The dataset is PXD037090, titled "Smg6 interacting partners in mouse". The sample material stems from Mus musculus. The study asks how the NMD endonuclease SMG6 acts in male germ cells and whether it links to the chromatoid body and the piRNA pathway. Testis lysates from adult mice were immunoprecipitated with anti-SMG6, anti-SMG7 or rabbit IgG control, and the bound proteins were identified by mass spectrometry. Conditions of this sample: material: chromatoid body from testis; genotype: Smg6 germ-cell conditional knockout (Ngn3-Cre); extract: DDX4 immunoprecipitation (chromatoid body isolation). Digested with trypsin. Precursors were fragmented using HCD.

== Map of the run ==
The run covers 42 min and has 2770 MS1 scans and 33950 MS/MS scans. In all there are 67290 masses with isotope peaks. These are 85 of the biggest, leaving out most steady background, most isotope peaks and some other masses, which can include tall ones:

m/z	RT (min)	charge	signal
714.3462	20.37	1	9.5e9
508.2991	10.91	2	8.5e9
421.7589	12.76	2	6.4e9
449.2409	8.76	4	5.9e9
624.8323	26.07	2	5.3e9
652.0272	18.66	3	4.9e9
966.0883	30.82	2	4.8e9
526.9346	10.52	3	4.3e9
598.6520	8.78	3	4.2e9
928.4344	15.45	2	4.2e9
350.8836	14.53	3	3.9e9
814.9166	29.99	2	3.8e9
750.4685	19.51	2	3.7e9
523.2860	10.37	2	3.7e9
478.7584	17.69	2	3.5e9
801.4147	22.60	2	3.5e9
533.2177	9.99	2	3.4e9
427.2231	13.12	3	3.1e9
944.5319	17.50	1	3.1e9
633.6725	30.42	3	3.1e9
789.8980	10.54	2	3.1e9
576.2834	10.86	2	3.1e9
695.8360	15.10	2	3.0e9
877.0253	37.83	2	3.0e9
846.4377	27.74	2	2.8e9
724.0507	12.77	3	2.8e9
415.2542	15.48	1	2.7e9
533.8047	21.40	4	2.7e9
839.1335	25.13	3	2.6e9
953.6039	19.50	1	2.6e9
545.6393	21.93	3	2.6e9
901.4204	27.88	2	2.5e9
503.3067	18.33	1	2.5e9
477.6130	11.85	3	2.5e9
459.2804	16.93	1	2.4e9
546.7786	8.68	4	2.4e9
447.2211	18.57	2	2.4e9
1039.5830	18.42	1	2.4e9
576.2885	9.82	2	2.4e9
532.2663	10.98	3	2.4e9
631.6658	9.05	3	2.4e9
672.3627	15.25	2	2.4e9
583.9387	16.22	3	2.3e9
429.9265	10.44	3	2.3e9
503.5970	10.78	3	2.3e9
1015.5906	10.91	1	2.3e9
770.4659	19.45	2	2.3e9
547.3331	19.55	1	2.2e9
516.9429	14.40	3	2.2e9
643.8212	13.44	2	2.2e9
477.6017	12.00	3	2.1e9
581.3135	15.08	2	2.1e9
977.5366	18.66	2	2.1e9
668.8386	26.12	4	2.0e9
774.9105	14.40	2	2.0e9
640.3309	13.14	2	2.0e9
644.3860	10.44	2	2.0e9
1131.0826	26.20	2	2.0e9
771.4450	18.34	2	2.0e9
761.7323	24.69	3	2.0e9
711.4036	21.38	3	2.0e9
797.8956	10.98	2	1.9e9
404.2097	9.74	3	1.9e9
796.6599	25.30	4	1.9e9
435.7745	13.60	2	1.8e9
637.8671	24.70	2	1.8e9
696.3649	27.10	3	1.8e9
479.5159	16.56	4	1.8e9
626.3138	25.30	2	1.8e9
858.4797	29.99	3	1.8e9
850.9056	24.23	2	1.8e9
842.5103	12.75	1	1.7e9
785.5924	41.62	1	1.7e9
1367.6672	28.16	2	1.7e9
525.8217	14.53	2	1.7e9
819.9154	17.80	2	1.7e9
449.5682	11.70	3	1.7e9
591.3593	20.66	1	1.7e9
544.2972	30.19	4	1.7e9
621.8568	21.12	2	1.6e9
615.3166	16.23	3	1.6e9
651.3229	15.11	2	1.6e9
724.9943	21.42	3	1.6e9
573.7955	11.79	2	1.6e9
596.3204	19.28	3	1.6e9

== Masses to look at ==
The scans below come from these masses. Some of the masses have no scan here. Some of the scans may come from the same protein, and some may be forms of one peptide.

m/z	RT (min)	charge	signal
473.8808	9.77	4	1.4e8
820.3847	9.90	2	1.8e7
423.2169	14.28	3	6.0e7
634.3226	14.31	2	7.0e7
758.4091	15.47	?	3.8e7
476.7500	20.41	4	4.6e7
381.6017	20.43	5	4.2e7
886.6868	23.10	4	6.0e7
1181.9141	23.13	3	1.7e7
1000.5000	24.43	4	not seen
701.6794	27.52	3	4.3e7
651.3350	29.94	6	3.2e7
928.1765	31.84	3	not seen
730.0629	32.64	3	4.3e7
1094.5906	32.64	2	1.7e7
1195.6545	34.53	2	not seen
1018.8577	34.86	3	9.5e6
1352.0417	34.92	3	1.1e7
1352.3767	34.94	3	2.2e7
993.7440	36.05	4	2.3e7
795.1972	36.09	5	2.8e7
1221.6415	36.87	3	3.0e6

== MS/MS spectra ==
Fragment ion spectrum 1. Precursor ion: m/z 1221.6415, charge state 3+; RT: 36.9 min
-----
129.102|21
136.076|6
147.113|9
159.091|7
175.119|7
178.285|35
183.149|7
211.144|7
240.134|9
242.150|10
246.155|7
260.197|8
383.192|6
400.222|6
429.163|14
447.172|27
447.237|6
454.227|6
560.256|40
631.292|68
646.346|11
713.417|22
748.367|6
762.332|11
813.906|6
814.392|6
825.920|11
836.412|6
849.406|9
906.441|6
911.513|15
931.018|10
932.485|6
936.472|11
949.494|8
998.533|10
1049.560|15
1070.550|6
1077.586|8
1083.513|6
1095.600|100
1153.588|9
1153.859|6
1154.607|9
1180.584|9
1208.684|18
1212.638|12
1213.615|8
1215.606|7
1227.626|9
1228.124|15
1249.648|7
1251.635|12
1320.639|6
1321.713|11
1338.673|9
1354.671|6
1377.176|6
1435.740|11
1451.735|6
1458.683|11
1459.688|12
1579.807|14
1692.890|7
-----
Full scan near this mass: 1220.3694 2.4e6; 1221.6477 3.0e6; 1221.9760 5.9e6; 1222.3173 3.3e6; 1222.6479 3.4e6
Fragment matches: none
Leading candidate: unidentified

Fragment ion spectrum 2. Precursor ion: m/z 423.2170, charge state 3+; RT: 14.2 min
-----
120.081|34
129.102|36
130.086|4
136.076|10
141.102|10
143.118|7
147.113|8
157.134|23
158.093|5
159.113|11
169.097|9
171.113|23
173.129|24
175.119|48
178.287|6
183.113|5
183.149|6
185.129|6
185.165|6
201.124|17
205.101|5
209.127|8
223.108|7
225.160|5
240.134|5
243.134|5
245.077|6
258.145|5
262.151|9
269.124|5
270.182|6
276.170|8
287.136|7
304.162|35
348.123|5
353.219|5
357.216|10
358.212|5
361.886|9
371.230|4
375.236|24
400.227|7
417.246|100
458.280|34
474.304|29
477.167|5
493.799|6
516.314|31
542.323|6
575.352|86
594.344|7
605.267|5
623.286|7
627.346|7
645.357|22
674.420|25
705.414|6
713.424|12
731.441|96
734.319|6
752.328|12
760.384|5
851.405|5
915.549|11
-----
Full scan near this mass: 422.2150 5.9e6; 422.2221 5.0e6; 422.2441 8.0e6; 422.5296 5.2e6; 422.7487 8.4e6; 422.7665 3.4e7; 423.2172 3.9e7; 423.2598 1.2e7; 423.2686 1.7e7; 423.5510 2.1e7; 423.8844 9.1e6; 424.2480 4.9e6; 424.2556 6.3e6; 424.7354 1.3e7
Fragment matches: 120.081 [immonium F], 158.093 [y(1)-NH3], 175.119 [y(1)], 209.127 [y(3)²⁺], 276.170 [b(2)], 287.136 [y(2)-NH3], 304.162 [y(2)], 348.123 [int TMD], 417.246 [y(3)], 477.167 [int TMDE], 516.314 [y(4)], 623.286 [b(5)], 627.346 [y(5)-H2O], 645.357 [y(5)], 734.319 [b(6)-H2O], 752.328 [b(6)], 760.384 [y(6)], 851.405 [b(7)]
Leading candidate: FKTMDEVIER (prob. 98%)
Protein: Retinal dehydrogenase 2 (Aldh1a2, Q62148)

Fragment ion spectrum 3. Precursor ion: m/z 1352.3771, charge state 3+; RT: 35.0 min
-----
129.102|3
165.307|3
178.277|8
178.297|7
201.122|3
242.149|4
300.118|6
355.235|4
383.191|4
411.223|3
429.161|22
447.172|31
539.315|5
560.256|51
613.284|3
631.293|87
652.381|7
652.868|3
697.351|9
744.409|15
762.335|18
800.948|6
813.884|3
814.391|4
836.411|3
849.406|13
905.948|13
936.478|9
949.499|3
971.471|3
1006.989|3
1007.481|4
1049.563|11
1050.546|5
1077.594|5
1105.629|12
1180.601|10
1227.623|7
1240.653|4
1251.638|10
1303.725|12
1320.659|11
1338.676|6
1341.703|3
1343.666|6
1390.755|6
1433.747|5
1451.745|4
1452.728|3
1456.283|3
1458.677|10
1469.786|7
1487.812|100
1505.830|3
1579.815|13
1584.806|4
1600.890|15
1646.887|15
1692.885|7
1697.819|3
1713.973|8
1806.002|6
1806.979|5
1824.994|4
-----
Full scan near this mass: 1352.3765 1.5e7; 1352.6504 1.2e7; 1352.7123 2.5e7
Fragment matches: 129.102 [y(1)-H2O], 355.235 [int LQL], 383.191 [int PGEV], 411.223 [y(3)], 539.315 [y(4)], 744.409 [y(13)²⁺], 800.948 [y(14)²⁺], 814.391 [b(16)²⁺], 1007.481 [b(20)²⁺], 1105.629 [y(9)], 1303.725 [y(11)], 1390.755 [y(12)], 1469.786 [y(13)-H2O], 1487.812 [y(13)], 1600.890 [y(14)], 1646.887 [y(31)²⁺], 1713.973 [y(15)], 1824.994 [y(16)-NH3]
Leading candidate: (+43.01)-TSSEIAMPGEVKADPAALMASLQLLPSPTPNLEIKYTK (prob. 35%)
Protein: Retinal dehydrogenase 2 (Aldh1a2, Q62148), if the peptide is right

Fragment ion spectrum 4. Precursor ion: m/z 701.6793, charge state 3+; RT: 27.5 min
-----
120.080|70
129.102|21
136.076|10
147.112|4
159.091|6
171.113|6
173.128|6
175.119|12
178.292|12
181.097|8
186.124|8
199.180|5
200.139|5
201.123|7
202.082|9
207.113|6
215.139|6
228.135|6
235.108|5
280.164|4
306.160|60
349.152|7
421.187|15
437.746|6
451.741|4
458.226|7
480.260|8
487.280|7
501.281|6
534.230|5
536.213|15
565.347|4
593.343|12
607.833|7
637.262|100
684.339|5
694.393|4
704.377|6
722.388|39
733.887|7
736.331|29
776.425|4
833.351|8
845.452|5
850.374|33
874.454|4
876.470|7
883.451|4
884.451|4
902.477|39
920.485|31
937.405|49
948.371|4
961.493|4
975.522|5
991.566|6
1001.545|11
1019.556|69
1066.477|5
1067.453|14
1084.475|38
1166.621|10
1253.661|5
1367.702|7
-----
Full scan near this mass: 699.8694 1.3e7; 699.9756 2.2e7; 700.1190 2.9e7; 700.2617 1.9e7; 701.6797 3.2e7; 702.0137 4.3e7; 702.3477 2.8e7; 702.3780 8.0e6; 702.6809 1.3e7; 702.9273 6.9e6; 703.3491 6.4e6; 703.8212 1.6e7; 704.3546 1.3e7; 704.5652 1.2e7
Fragment matches: 120.080 [immonium F], 173.128 [int TV-CO], 175.119 [y(1)], 186.124 [b(2)], 201.123 [int TV], 202.082 [int SN], 207.113 [int FS-CO], 235.108 [int FS], 306.160 [y(2)], 349.152 [int FSN], 421.187 [y(3)], 451.741 [b(8)-H2O²⁺], 480.260 [b(4)], 501.281 [b(9)-H2O²⁺], 534.230 [y(9)-NH3²⁺], 536.213 [y(4)], 565.347 [a(5)], 593.343 [b(5)], 637.262 [y(5)], 694.393 [a(6)], 704.377 [b(6)-H2O], 722.388 [b(6)], 733.887 [b(13)²⁺], 736.331 [y(6)], 833.351 [y(7)-NH3], 850.374 [y(7)], 902.477 [b(8)-H2O], 920.485 [b(8)], 937.405 [y(8)], 991.566 [a(9)], 1001.545 [b(9)-H2O], 1019.556 [b(9)], 1067.453 [y(9)-NH3], 1084.475 [y(9)], 1166.621 [b(10)], 1253.661 [b(11)], 1367.702 [b(12)]
Leading candidate: KGFFIEPTVFSNVTDDMR (prob. 99%)
Protein: Retinal dehydrogenase 2 (Aldh1a2, Q62148)

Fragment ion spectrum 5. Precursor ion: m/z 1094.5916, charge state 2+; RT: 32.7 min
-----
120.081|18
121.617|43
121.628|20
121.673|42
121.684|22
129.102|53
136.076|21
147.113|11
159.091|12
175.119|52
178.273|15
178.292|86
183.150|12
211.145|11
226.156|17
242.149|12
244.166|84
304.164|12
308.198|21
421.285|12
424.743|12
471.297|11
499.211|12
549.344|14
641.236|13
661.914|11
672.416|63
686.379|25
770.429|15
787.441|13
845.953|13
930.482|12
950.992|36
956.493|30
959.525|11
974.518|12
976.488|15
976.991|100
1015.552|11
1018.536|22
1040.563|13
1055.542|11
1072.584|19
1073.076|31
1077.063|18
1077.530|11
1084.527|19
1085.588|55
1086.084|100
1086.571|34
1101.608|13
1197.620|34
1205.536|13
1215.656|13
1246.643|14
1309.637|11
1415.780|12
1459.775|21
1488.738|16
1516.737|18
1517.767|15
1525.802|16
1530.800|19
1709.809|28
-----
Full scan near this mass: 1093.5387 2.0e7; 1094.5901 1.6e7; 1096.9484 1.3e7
Fragment matches: 120.081 [immonium F], 175.119 [y(1)], 244.166 [a(3)], 304.164 [y(2)], 672.416 [y(5)], 770.429 [y(6)-NH3], 787.441 [y(6)], 956.493 [y(8)-NH3], 974.518 [b(10)], 1015.552 [y(18)²⁺], 1084.527 [y(9)-NH3], 1085.588 [precursor-H2O²⁺], 1086.084 [precursor-NH3²⁺], 1197.620 [y(10)-NH3], 1215.656 [b(12)], 1516.737 [b(15)], 1525.802 [y(13)-NH3]
Leading candidate: GTLGGLFSQILQGEDIVRER (prob. 90%)
Protein: Apoptosis inhibitor 5 (Api5, O35841)

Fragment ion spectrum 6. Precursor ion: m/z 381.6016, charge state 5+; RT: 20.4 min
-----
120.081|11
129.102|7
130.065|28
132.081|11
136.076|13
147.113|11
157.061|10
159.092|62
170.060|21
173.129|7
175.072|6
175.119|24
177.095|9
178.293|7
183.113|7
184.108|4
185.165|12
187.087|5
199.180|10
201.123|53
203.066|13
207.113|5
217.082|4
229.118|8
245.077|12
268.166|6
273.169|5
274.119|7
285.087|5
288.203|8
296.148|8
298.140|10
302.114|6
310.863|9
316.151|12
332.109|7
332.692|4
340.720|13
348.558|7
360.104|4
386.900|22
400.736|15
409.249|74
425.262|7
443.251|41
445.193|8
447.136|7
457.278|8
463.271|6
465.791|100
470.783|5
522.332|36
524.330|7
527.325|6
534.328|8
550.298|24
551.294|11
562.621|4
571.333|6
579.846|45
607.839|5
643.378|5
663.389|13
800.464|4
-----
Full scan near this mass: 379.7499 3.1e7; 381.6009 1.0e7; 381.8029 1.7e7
Fragment matches: 159.092 [immonium W], 173.129 [a(2)], 175.072 [int SD-CO], 175.119 [y(1)], 183.113 [b(2)-H2O], 201.123 [b(2)], 203.066 [int SD], 217.082 [int DE-CO], 229.118 [int DI], 245.077 [int DE], 273.169 [y(6)³⁺], 274.119 [int DW-CO], 288.203 [y(2)], 298.140 [b(3)-H2O], 302.114 [int DW], 310.863 [y(7)³⁺], 316.151 [b(3)], 332.109 [int SDE], 340.720 [y(5)²⁺], 348.558 [y(8)³⁺], 360.104 [int DED], 386.900 [y(9)³⁺], 400.736 [y(6)-NH3²⁺], 409.249 [y(6)²⁺], 425.262 [y(3)], 445.193 [b(4)], 447.136 [int SDED], 457.278 [y(7)-NH3²⁺], 465.791 [y(7)²⁺], 522.332 [y(8)²⁺], 524.330 [y(4)], 571.333 [y(9)-NH3²⁺], 579.846 [y(9)²⁺], 800.464 [y(6)-NH3]
Leading candidate: ISDEDWDIIHRVHLR (prob. 99%)
Protein: Peroxisomal multifunctional enzyme type 2 (Hsd17b4, P51660)

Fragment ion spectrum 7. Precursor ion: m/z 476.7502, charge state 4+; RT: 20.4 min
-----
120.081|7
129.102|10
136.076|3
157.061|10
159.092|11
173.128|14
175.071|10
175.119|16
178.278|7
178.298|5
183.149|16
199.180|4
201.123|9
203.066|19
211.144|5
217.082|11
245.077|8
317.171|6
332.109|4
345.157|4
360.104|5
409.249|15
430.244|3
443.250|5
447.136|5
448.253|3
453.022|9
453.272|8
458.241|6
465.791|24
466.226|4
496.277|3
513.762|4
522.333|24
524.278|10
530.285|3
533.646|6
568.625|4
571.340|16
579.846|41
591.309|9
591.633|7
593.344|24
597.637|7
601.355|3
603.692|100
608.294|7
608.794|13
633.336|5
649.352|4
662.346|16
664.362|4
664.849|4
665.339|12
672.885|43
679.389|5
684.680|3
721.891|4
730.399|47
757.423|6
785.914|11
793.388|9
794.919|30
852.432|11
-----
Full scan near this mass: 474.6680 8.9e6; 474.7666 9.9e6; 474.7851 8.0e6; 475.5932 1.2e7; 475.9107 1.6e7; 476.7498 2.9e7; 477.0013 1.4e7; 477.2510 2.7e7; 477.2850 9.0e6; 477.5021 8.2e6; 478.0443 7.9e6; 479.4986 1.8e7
The same neutral mass as scan 6, at another charge and at about the same time. The peaks in common include that scan's b(2), y(1), y(6)²⁺, y(7)²⁺, y(8)²⁺ and y(9)²⁺.
Fragment matches: 159.092 [immonium W], 173.128 [a(2)], 175.071 [int SD-CO], 175.119 [y(1)], 201.123 [b(2)], 203.066 [int SD], 217.082 [int DE-CO], 245.077 [int DE], 332.109 [int SDE], 360.104 [int DED], 409.249 [y(6)²⁺], 447.136 [int SDED], 465.791 [y(7)²⁺], 522.333 [y(8)²⁺], 530.285 [y(12)³⁺], 568.625 [y(13)³⁺], 579.846 [y(9)²⁺], 597.637 [y(14)³⁺], 672.885 [y(10)²⁺], 721.891 [y(11)-NH3²⁺], 730.399 [y(11)²⁺], 785.914 [y(12)-H2O²⁺], 794.919 [y(12)²⁺], 852.432 [y(13)²⁺]
Leading candidate: ISDEDWDIIHRVHLR (prob. 99%)
Protein: Peroxisomal multifunctional enzyme type 2 (Hsd17b4, P51660)

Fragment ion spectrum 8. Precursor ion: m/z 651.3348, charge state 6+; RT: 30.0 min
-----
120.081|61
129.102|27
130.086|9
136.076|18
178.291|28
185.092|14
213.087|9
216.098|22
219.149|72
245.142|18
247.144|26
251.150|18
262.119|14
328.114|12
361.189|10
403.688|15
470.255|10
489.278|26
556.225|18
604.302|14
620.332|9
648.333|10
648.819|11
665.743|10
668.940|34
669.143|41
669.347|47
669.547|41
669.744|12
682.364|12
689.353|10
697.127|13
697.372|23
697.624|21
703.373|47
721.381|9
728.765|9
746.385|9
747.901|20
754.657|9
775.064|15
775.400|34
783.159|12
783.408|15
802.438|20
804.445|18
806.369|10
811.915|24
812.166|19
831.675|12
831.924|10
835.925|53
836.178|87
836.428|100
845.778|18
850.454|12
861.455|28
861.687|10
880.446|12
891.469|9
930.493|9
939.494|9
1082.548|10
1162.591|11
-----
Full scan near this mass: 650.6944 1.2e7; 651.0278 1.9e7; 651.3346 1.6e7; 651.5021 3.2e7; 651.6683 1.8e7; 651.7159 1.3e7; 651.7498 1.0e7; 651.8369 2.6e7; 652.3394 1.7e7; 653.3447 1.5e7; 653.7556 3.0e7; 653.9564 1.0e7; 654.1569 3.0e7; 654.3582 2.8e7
Fragment matches: 120.081 [immonium F], 136.076 [immonium Y], 219.149 [a(2)], 245.142 [y(4)²⁺], 247.144 [b(2)], 328.114 [int PDD], 361.189 [b(3)], 470.255 [y(8)²⁺], 489.278 [y(4)], 556.225 [int PDDLD], 604.302 [y(5)], 620.332 [y(16)³⁺], 648.333 [y(11)²⁺], 682.364 [y(18)³⁺], 703.373 [y(6)], 747.901 [y(13)²⁺], 775.064 [y(20)³⁺], 775.400 [y(20)³⁺ isotope], 802.438 [y(7)], 804.445 [y(14)²⁺], 845.778 [y(22)³⁺], 861.455 [y(15)²⁺], 891.469 [y(23)³⁺], 939.494 [y(8)]
Leading candidate: VFNTTPDDLDLHVIYDVSHNIAKVEQHVVDGKER (prob. 90%)
Protein: RNA-splicing ligase RtcB homolog (Rtcb, Q99LF4)

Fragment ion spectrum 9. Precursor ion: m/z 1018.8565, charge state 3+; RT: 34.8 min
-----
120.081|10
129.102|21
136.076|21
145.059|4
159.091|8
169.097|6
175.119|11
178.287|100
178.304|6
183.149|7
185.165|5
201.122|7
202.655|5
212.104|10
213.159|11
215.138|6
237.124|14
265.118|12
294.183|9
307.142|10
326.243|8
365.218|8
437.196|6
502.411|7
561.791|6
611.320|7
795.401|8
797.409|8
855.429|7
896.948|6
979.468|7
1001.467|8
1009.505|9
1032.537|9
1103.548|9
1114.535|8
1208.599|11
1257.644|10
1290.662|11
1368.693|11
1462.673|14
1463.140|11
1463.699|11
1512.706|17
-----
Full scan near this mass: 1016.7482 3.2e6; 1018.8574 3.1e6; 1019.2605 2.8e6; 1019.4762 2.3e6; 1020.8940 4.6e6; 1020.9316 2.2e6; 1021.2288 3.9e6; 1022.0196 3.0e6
Fragment matches: none
Leading candidate: not identified

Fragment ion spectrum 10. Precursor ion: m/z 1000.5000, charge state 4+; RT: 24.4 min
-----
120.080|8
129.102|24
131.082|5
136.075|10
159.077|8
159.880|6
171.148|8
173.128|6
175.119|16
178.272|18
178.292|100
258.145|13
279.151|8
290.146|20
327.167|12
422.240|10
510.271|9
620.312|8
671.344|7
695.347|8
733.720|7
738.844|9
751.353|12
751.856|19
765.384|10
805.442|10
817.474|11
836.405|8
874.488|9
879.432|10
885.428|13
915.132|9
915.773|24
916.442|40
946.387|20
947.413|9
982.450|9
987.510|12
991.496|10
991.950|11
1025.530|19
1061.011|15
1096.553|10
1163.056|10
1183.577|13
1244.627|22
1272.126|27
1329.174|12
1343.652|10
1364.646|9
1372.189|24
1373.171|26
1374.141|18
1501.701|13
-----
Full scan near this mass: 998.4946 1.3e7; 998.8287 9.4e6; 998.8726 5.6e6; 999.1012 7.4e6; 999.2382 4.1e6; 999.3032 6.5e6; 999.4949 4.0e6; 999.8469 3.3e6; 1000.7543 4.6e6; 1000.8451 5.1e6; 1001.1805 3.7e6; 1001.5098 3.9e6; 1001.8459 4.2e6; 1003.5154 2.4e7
Fragment matches: none
Leading candidate: none found

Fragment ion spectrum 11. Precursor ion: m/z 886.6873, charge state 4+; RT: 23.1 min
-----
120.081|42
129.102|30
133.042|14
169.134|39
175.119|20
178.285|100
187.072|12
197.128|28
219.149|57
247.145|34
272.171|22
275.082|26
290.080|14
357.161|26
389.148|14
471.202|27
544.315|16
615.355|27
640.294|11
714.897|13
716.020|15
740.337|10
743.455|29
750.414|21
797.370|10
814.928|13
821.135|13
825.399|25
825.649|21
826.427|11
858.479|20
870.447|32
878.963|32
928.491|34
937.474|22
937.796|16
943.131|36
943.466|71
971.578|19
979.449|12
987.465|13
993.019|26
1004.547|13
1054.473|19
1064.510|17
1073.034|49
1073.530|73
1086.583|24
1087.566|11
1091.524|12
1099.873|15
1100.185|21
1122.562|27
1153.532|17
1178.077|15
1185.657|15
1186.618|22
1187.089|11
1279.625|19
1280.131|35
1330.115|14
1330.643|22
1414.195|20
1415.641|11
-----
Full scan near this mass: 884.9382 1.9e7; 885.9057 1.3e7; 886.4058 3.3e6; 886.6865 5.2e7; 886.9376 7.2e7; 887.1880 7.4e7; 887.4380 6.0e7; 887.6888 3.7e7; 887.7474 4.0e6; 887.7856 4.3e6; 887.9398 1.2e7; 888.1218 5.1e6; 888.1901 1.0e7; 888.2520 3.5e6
Fragment matches: 120.081 [immonium F], 133.042 [immonium C(cam)], 169.134 [int PV-CO], 175.119 [y(1)], 187.072 [int GE], 197.128 [int PV], 219.149 [a(2)], 247.145 [b(2)], 275.082 [int C(+57.02)N], 290.080 [int C(+57.02)E], 357.161 [int PVC(+57.02)], 389.148 [int VC(+57.02)E], 471.202 [int PVC(+57.02)N], 544.315 [y(5)], 615.355 [y(6)], 714.897 [y(13)²⁺], 743.455 [y(7)], 750.414 [y(14)²⁺], 797.370 [b(7)-NH3], 814.928 [y(15)²⁺], 858.479 [y(8)], 870.447 [y(16)-NH3²⁺], 878.963 [y(16)²⁺], 928.491 [y(17)²⁺], 943.131 [y(26)³⁺], 943.466 [y(26)³⁺ isotope], 971.578 [y(9)], 993.019 [y(18)²⁺], 1064.510 [y(19)-NH3²⁺], 1073.034 [y(19)²⁺], 1073.530 [y(19)²⁺ isotope], 1086.583 [y(10)], 1099.873 [y(30)³⁺], 1100.185 [b(30)³⁺], 1122.562 [y(20)²⁺], 1178.077 [y(21)-NH3²⁺], 1185.657 [y(11)], 1186.618 [y(21)²⁺], 1279.625 [y(23)²⁺], 1280.131 [y(23)²⁺ isotope], 1414.195 [y(26)²⁺]
Leading candidate: VFPVC(+57.02)NPATGEQVC(+57.02)EVQEADKVDIDKAVQAAR (prob. 99%)
Protein: Retinal dehydrogenase 2 (Aldh1a2, Q62148)

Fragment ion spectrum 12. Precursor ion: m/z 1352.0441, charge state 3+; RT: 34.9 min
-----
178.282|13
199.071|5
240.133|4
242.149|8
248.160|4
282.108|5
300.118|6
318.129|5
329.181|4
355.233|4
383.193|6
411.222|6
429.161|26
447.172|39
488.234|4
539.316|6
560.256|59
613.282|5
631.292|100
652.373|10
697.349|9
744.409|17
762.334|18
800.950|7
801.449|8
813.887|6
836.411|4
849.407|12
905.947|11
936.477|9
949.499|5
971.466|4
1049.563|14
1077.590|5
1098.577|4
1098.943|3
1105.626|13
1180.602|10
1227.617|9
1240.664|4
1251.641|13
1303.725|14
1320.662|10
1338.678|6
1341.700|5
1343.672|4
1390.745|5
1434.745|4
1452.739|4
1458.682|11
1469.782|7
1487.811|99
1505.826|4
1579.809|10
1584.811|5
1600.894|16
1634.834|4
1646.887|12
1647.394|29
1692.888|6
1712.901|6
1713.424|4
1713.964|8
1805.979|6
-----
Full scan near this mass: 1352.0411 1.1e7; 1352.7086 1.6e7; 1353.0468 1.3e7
Fragment matches: 240.133 [int PAA], 242.149 [int LQ], 248.160 [y(2)], 300.118 [b(3)-H2O], 318.129 [b(3)], 329.181 [int SLQ], 355.233 [int LQL], 383.193 [int PGEV], 411.222 [y(3)], 429.161 [b(4)-H2O], 447.172 [b(4)], 539.316 [y(4)], 560.256 [b(5)], 613.282 [b(6)-H2O], 631.292 [b(6)], 744.409 [y(13)²⁺], 762.334 [b(7)], 800.950 [y(14)²⁺], 801.449 [y(14)²⁺ isotope], 813.887 [b(16)²⁺], 849.407 [b(17)²⁺], 905.947 [b(18)²⁺], 971.466 [b(19)²⁺], 1105.626 [y(9)], 1227.617 [b(24)²⁺], 1303.725 [y(11)], 1390.745 [y(12)], 1458.682 [b(14)], 1487.811 [y(13)], 1600.894 [y(14)], 1646.887 [y(31)²⁺], 1647.394 [y(31)²⁺ isotope], 1713.964 [y(15)]
Leading candidate: (+42.01)-TSSEIAMPGEVKADPAALMASLQLLPSPTPNLEIKYTK (prob. 99%)
Protein: Retinal dehydrogenase 2 (Aldh1a2, Q62148)

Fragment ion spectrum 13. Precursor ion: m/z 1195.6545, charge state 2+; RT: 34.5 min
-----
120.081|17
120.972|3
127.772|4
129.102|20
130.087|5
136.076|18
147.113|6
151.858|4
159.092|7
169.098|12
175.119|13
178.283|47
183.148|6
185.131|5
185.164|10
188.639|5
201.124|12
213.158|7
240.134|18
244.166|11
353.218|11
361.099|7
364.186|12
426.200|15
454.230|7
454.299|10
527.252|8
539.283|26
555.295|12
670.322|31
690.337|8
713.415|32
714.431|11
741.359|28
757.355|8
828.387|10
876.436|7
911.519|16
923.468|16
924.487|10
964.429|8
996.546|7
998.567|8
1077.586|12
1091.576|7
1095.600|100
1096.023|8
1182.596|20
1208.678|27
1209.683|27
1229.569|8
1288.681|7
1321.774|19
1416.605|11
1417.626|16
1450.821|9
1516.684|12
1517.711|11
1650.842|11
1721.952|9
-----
Fragment matches: 129.102 [y(1)-H2O], 130.087 [y(1)-NH3], 147.113 [y(1)], 169.098 [int PA], 201.124 [int SL], 240.134 [int PAA], 353.218 [int PAAL], 426.200 [b(5)], 454.230 [int PNLE], 539.283 [b(6)], 555.295 [int PAALMA], 670.322 [b(7)], 713.415 [y(6)], 741.359 [b(8)], 828.387 [b(9)], 911.519 [y(8)], 923.468 [b(10)-H2O], 998.567 [y(9)], 1077.586 [y(10)-H2O], 1095.600 [y(10)], 1208.678 [y(11)], 1209.683 [y(11) isotope], 1321.774 [y(12)]
Leading candidate: ADPAALMASLQLLPSPTPNLEIK (prob. 99%)
Protein: Retinal dehydrogenase 2 (Aldh1a2, Q62148)

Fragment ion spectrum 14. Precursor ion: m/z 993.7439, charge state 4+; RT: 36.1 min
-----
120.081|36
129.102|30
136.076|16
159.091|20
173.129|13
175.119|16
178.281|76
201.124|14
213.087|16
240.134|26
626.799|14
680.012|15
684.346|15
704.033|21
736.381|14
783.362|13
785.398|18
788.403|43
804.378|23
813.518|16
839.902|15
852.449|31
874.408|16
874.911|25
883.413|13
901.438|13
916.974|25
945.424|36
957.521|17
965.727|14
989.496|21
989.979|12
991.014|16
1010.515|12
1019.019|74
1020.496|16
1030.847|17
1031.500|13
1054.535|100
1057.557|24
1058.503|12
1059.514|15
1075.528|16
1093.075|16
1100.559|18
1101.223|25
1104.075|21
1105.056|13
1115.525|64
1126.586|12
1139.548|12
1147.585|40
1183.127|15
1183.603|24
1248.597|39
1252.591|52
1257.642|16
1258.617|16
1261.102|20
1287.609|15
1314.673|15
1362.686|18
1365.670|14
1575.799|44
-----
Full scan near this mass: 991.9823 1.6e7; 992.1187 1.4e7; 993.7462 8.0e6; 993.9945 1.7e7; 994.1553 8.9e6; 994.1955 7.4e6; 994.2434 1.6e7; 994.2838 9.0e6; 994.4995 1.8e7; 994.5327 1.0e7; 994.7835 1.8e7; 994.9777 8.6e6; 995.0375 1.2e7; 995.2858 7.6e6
Fragment matches: 120.081 [immonium F], 159.091 [immonium W], 173.129 [a(2)], 175.119 [y(1)], 201.124 [b(2)], 213.087 [int DP], 240.134 [b(3)-H2O], 626.799 [y(11)²⁺], 684.346 [y(6)], 736.381 [y(20)³⁺], 785.398 [y(7)], 788.403 [y(14)²⁺], 804.378 [b(14)²⁺], 839.902 [b(15)²⁺], 852.449 [y(15)²⁺], 874.408 [b(16)-H2O²⁺], 874.911 [b(16)-NH3²⁺], 883.413 [b(16)²⁺], 916.974 [y(16)²⁺], 945.424 [y(8)], 989.496 [precursor-NH3⁴⁺], 1010.515 [y(18)-NH3²⁺], 1019.019 [y(18)²⁺], 1020.496 [b(9)], 1054.535 [y(19)²⁺], 1058.503 [y(9)], 1059.514 [y(9) isotope], 1100.559 [y(30)³⁺], 1104.075 [y(20)²⁺], 1115.525 [y(10)], 1147.585 [y(21)²⁺], 1183.127 [y(22)²⁺], 1248.597 [b(11)], 1252.591 [y(11)], 1362.686 [y(25)²⁺], 1365.670 [y(12)], 1575.799 [y(14)]
Leading candidate: LSGDWNPLHIDPDFASVAGFEKPILHGLC(+57.02)TFGFSAR (prob. 99%)
Protein: Peroxisomal multifunctional enzyme type 2 (Hsd17b4, P51660)

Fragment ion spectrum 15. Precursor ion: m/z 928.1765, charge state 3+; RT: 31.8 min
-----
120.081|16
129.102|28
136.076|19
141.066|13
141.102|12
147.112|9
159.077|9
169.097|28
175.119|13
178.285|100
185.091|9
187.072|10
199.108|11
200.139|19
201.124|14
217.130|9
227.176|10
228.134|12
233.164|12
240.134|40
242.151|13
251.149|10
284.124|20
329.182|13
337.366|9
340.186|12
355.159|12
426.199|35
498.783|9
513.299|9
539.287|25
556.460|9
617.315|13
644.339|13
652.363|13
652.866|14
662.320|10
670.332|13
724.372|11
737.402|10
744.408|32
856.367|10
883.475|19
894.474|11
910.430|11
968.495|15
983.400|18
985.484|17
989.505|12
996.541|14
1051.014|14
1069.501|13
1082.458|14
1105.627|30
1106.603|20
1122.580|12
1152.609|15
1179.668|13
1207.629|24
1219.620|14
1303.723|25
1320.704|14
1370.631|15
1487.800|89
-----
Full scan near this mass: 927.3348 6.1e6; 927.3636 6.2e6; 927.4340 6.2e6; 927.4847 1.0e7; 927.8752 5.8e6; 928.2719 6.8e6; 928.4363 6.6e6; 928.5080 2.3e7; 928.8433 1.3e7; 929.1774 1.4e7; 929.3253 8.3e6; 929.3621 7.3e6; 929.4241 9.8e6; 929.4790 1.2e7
Against scan 13, this peptide measures about 392.21 Da heavier. Shared peaks include scan 13's b(5), b(6), b(7) and y(1). Shifted by that mass: that scan's y(6) to 1105.627 (y(9) here), y(8) to 1303.723 (y(11) here), y(10) to 1487.800 (y(13) here).
Fragment matches: 129.102 [y(1)-H2O], 136.076 [immonium Y], 147.112 [y(1)], 159.077 [a(2)], 187.072 [b(2)], 240.134 [int PAA], 284.124 [b(3)], 329.182 [int SLQ], 355.159 [b(4)], 426.199 [b(5)], 539.287 [b(6)], 652.363 [y(11)²⁺], 652.866 [y(11)²⁺ isotope], 670.332 [b(7)], 744.408 [y(13)²⁺], 1105.627 [y(9)], 1303.723 [y(11)], 1487.800 [y(13)]
Leading candidate: ADPAALMASLQLLPSPTPNLEIKYTK (prob. 90%)
Protein: Retinal dehydrogenase 2 (Aldh1a2, Q62148)

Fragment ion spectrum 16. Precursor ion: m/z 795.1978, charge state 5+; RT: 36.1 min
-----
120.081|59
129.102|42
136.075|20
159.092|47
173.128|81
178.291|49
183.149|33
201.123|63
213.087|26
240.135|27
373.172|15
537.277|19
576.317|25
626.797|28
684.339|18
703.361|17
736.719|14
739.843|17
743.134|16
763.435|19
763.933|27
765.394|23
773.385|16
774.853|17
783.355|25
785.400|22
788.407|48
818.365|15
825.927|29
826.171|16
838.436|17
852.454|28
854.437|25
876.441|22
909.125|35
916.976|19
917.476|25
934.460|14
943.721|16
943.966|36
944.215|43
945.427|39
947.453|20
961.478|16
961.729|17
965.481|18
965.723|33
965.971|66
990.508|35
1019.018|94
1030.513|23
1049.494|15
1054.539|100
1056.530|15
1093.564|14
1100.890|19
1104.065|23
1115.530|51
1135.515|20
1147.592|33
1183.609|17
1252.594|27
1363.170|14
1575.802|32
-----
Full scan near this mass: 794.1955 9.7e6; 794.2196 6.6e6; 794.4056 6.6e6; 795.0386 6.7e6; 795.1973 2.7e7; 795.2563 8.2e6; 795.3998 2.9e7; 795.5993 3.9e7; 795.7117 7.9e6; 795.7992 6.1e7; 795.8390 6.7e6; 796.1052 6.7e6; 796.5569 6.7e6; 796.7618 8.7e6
The same neutral mass as scan 14, in a different charge state and at about the same time. Recurring here: that scan's y(14), y(14)²⁺, y(15)²⁺, y(16)²⁺, y(18)²⁺, y(19)²⁺, y(20)²⁺ and y(21)²⁺.
Fragment matches: 120.081 [immonium F], 159.092 [immonium W], 173.128 [a(2)], 201.123 [b(2)], 213.087 [int DP], 240.135 [b(3)-H2O], 373.172 [b(4)], 537.277 [y(5)], 576.317 [int PLHID], 626.797 [y(11)²⁺], 684.339 [y(6)], 703.361 [y(19)³⁺], 765.394 [y(21)³⁺], 785.400 [y(7)], 788.407 [y(14)²⁺], 852.454 [y(15)²⁺], 876.441 [y(24)³⁺], 916.976 [y(16)²⁺], 917.476 [y(16)²⁺ isotope], 945.427 [y(8)], 990.508 [y(17)²⁺], 1019.018 [y(18)²⁺], 1030.513 [y(28)³⁺], 1054.539 [y(19)²⁺], 1104.065 [y(20)²⁺], 1115.530 [y(10)], 1147.592 [y(21)²⁺], 1252.594 [y(11)], 1575.802 [y(14)]
Leading candidate: LSGDWNPLHIDPDFASVAGFEKPILHGLC(+57.02)TFGFSAR (prob. 99%)
Protein: Peroxisomal multifunctional enzyme type 2 (Hsd17b4, P51660)

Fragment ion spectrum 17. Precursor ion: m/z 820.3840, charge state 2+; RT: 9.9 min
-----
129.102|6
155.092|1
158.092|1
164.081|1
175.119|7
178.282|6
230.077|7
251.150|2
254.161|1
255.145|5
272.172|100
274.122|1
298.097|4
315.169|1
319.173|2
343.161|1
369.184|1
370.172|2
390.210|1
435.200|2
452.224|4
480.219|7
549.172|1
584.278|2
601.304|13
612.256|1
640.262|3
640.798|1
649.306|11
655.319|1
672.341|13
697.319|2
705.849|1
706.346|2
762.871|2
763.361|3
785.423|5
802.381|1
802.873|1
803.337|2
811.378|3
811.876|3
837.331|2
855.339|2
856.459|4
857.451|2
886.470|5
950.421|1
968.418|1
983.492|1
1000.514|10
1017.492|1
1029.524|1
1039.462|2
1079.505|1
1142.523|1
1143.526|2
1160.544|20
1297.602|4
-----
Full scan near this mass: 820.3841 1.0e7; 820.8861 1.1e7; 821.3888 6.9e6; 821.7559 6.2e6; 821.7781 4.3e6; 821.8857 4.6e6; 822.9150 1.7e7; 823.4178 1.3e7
Fragment matches: 158.092 [y(1)-NH3], 175.119 [y(1)], 230.077 [b(2)], 251.150 [int IH], 298.097 [int HC(+57.02)], 315.169 [a(3)], 319.173 [y(3)], 343.161 [b(3)], 390.210 [y(4)], 452.224 [a(4)], 480.219 [b(4)], 584.278 [y(6)-NH3], 601.304 [y(6)], 640.798 [y(12)-NH3²⁺], 649.306 [y(12)²⁺], 655.319 [y(7)-NH3], 672.341 [y(7)], 705.849 [y(13)²⁺], 706.346 [y(13)²⁺ isotope], 762.871 [y(14)²⁺], 785.423 [y(8)], 811.378 [precursor-H2O²⁺], 811.876 [precursor-NH3²⁺], 837.331 [b(7)-H2O], 855.339 [b(7)], 886.470 [y(9)], 950.421 [b(8)-H2O], 968.418 [b(8)], 983.492 [y(10)-NH3], 1000.514 [y(10)], 1039.462 [b(9)], 1142.523 [y(11)-H2O], 1143.526 [y(11)-NH3], 1160.544 [y(11)], 1297.602 [y(12)]
Leading candidate: N(+0.98)NIHC(+57.02)NTIAPNAGSR (prob. 65%); else NN(+0.98)IHC(+57.02)NTIAPNAGSR (prob. 35%)
Protein: Peroxisomal multifunctional enzyme type 2 (Hsd17b4, P51660)

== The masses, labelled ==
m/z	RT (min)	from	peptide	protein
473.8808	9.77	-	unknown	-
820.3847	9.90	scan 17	N(+0.98)NIHC(+57.02)NTIAPNAGSR (site uncertain)	Hsd17b4
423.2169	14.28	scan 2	FKTMDEVIER	Aldh1a2
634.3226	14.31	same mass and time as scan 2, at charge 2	FKTMDEVIER	Aldh1a2
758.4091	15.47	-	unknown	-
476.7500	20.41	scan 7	ISDEDWDIIHRVHLR	Hsd17b4
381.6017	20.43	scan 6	ISDEDWDIIHRVHLR	Hsd17b4
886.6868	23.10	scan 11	VFPVC(+57.02)NPATGEQVC(+57.02)EVQEADKVDIDKAVQAAR	Aldh1a2
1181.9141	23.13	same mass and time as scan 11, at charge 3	VFPVC(+57.02)NPATGEQVC(+57.02)EVQEADKVDIDKAVQAAR	Aldh1a2
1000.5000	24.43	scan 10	unknown	-
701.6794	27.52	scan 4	KGFFIEPTVFSNVTDDMR	Aldh1a2
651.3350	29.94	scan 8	VFNTTPDDLDLHVIYDVSHNIAKVEQHVVDGKER	Rtcb
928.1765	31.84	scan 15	ADPAALMASLQLLPSPTPNLEIKYTK	Aldh1a2
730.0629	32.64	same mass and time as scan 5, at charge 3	GTLGGLFSQILQGEDIVRER	Api5
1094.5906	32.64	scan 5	GTLGGLFSQILQGEDIVRER	Api5
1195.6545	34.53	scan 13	ADPAALMASLQLLPSPTPNLEIK	Aldh1a2
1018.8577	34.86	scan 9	unknown	-
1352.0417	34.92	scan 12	(+42.01)-TSSEIAMPGEVKADPAALMASLQLLPSPTPNLEIKYTK	Aldh1a2
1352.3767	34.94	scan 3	(+43.01)-TSSEIAMPGEVKADPAALMASLQLLPSPTPNLEIKYTK (only a guess)	Aldh1a2, if the peptide is right
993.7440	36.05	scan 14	LSGDWNPLHIDPDFASVAGFEKPILHGLC(+57.02)TFGFSAR	Hsd17b4
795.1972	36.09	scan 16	LSGDWNPLHIDPDFASVAGFEKPILHGLC(+57.02)TFGFSAR	Hsd17b4
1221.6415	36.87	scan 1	unknown	-

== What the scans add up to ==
- Scans 2, 4, 11, 12, 13 and 15: 6 peptides of Retinal dehydrogenase 2 (Aldh1a2, Q62148). These scans cover residues 2-39, 54-85, 395-412 and 428-437 of its 518 residues. Scan 3 may belong here too.
- Scans 6, 7, 14, 16 and 17: 3 peptides of Peroxisomal multifunctional enzyme type 2 (Hsd17b4, P51660). These scans cover residues 111-125, 185-199 and 506-541 of its 735 residues.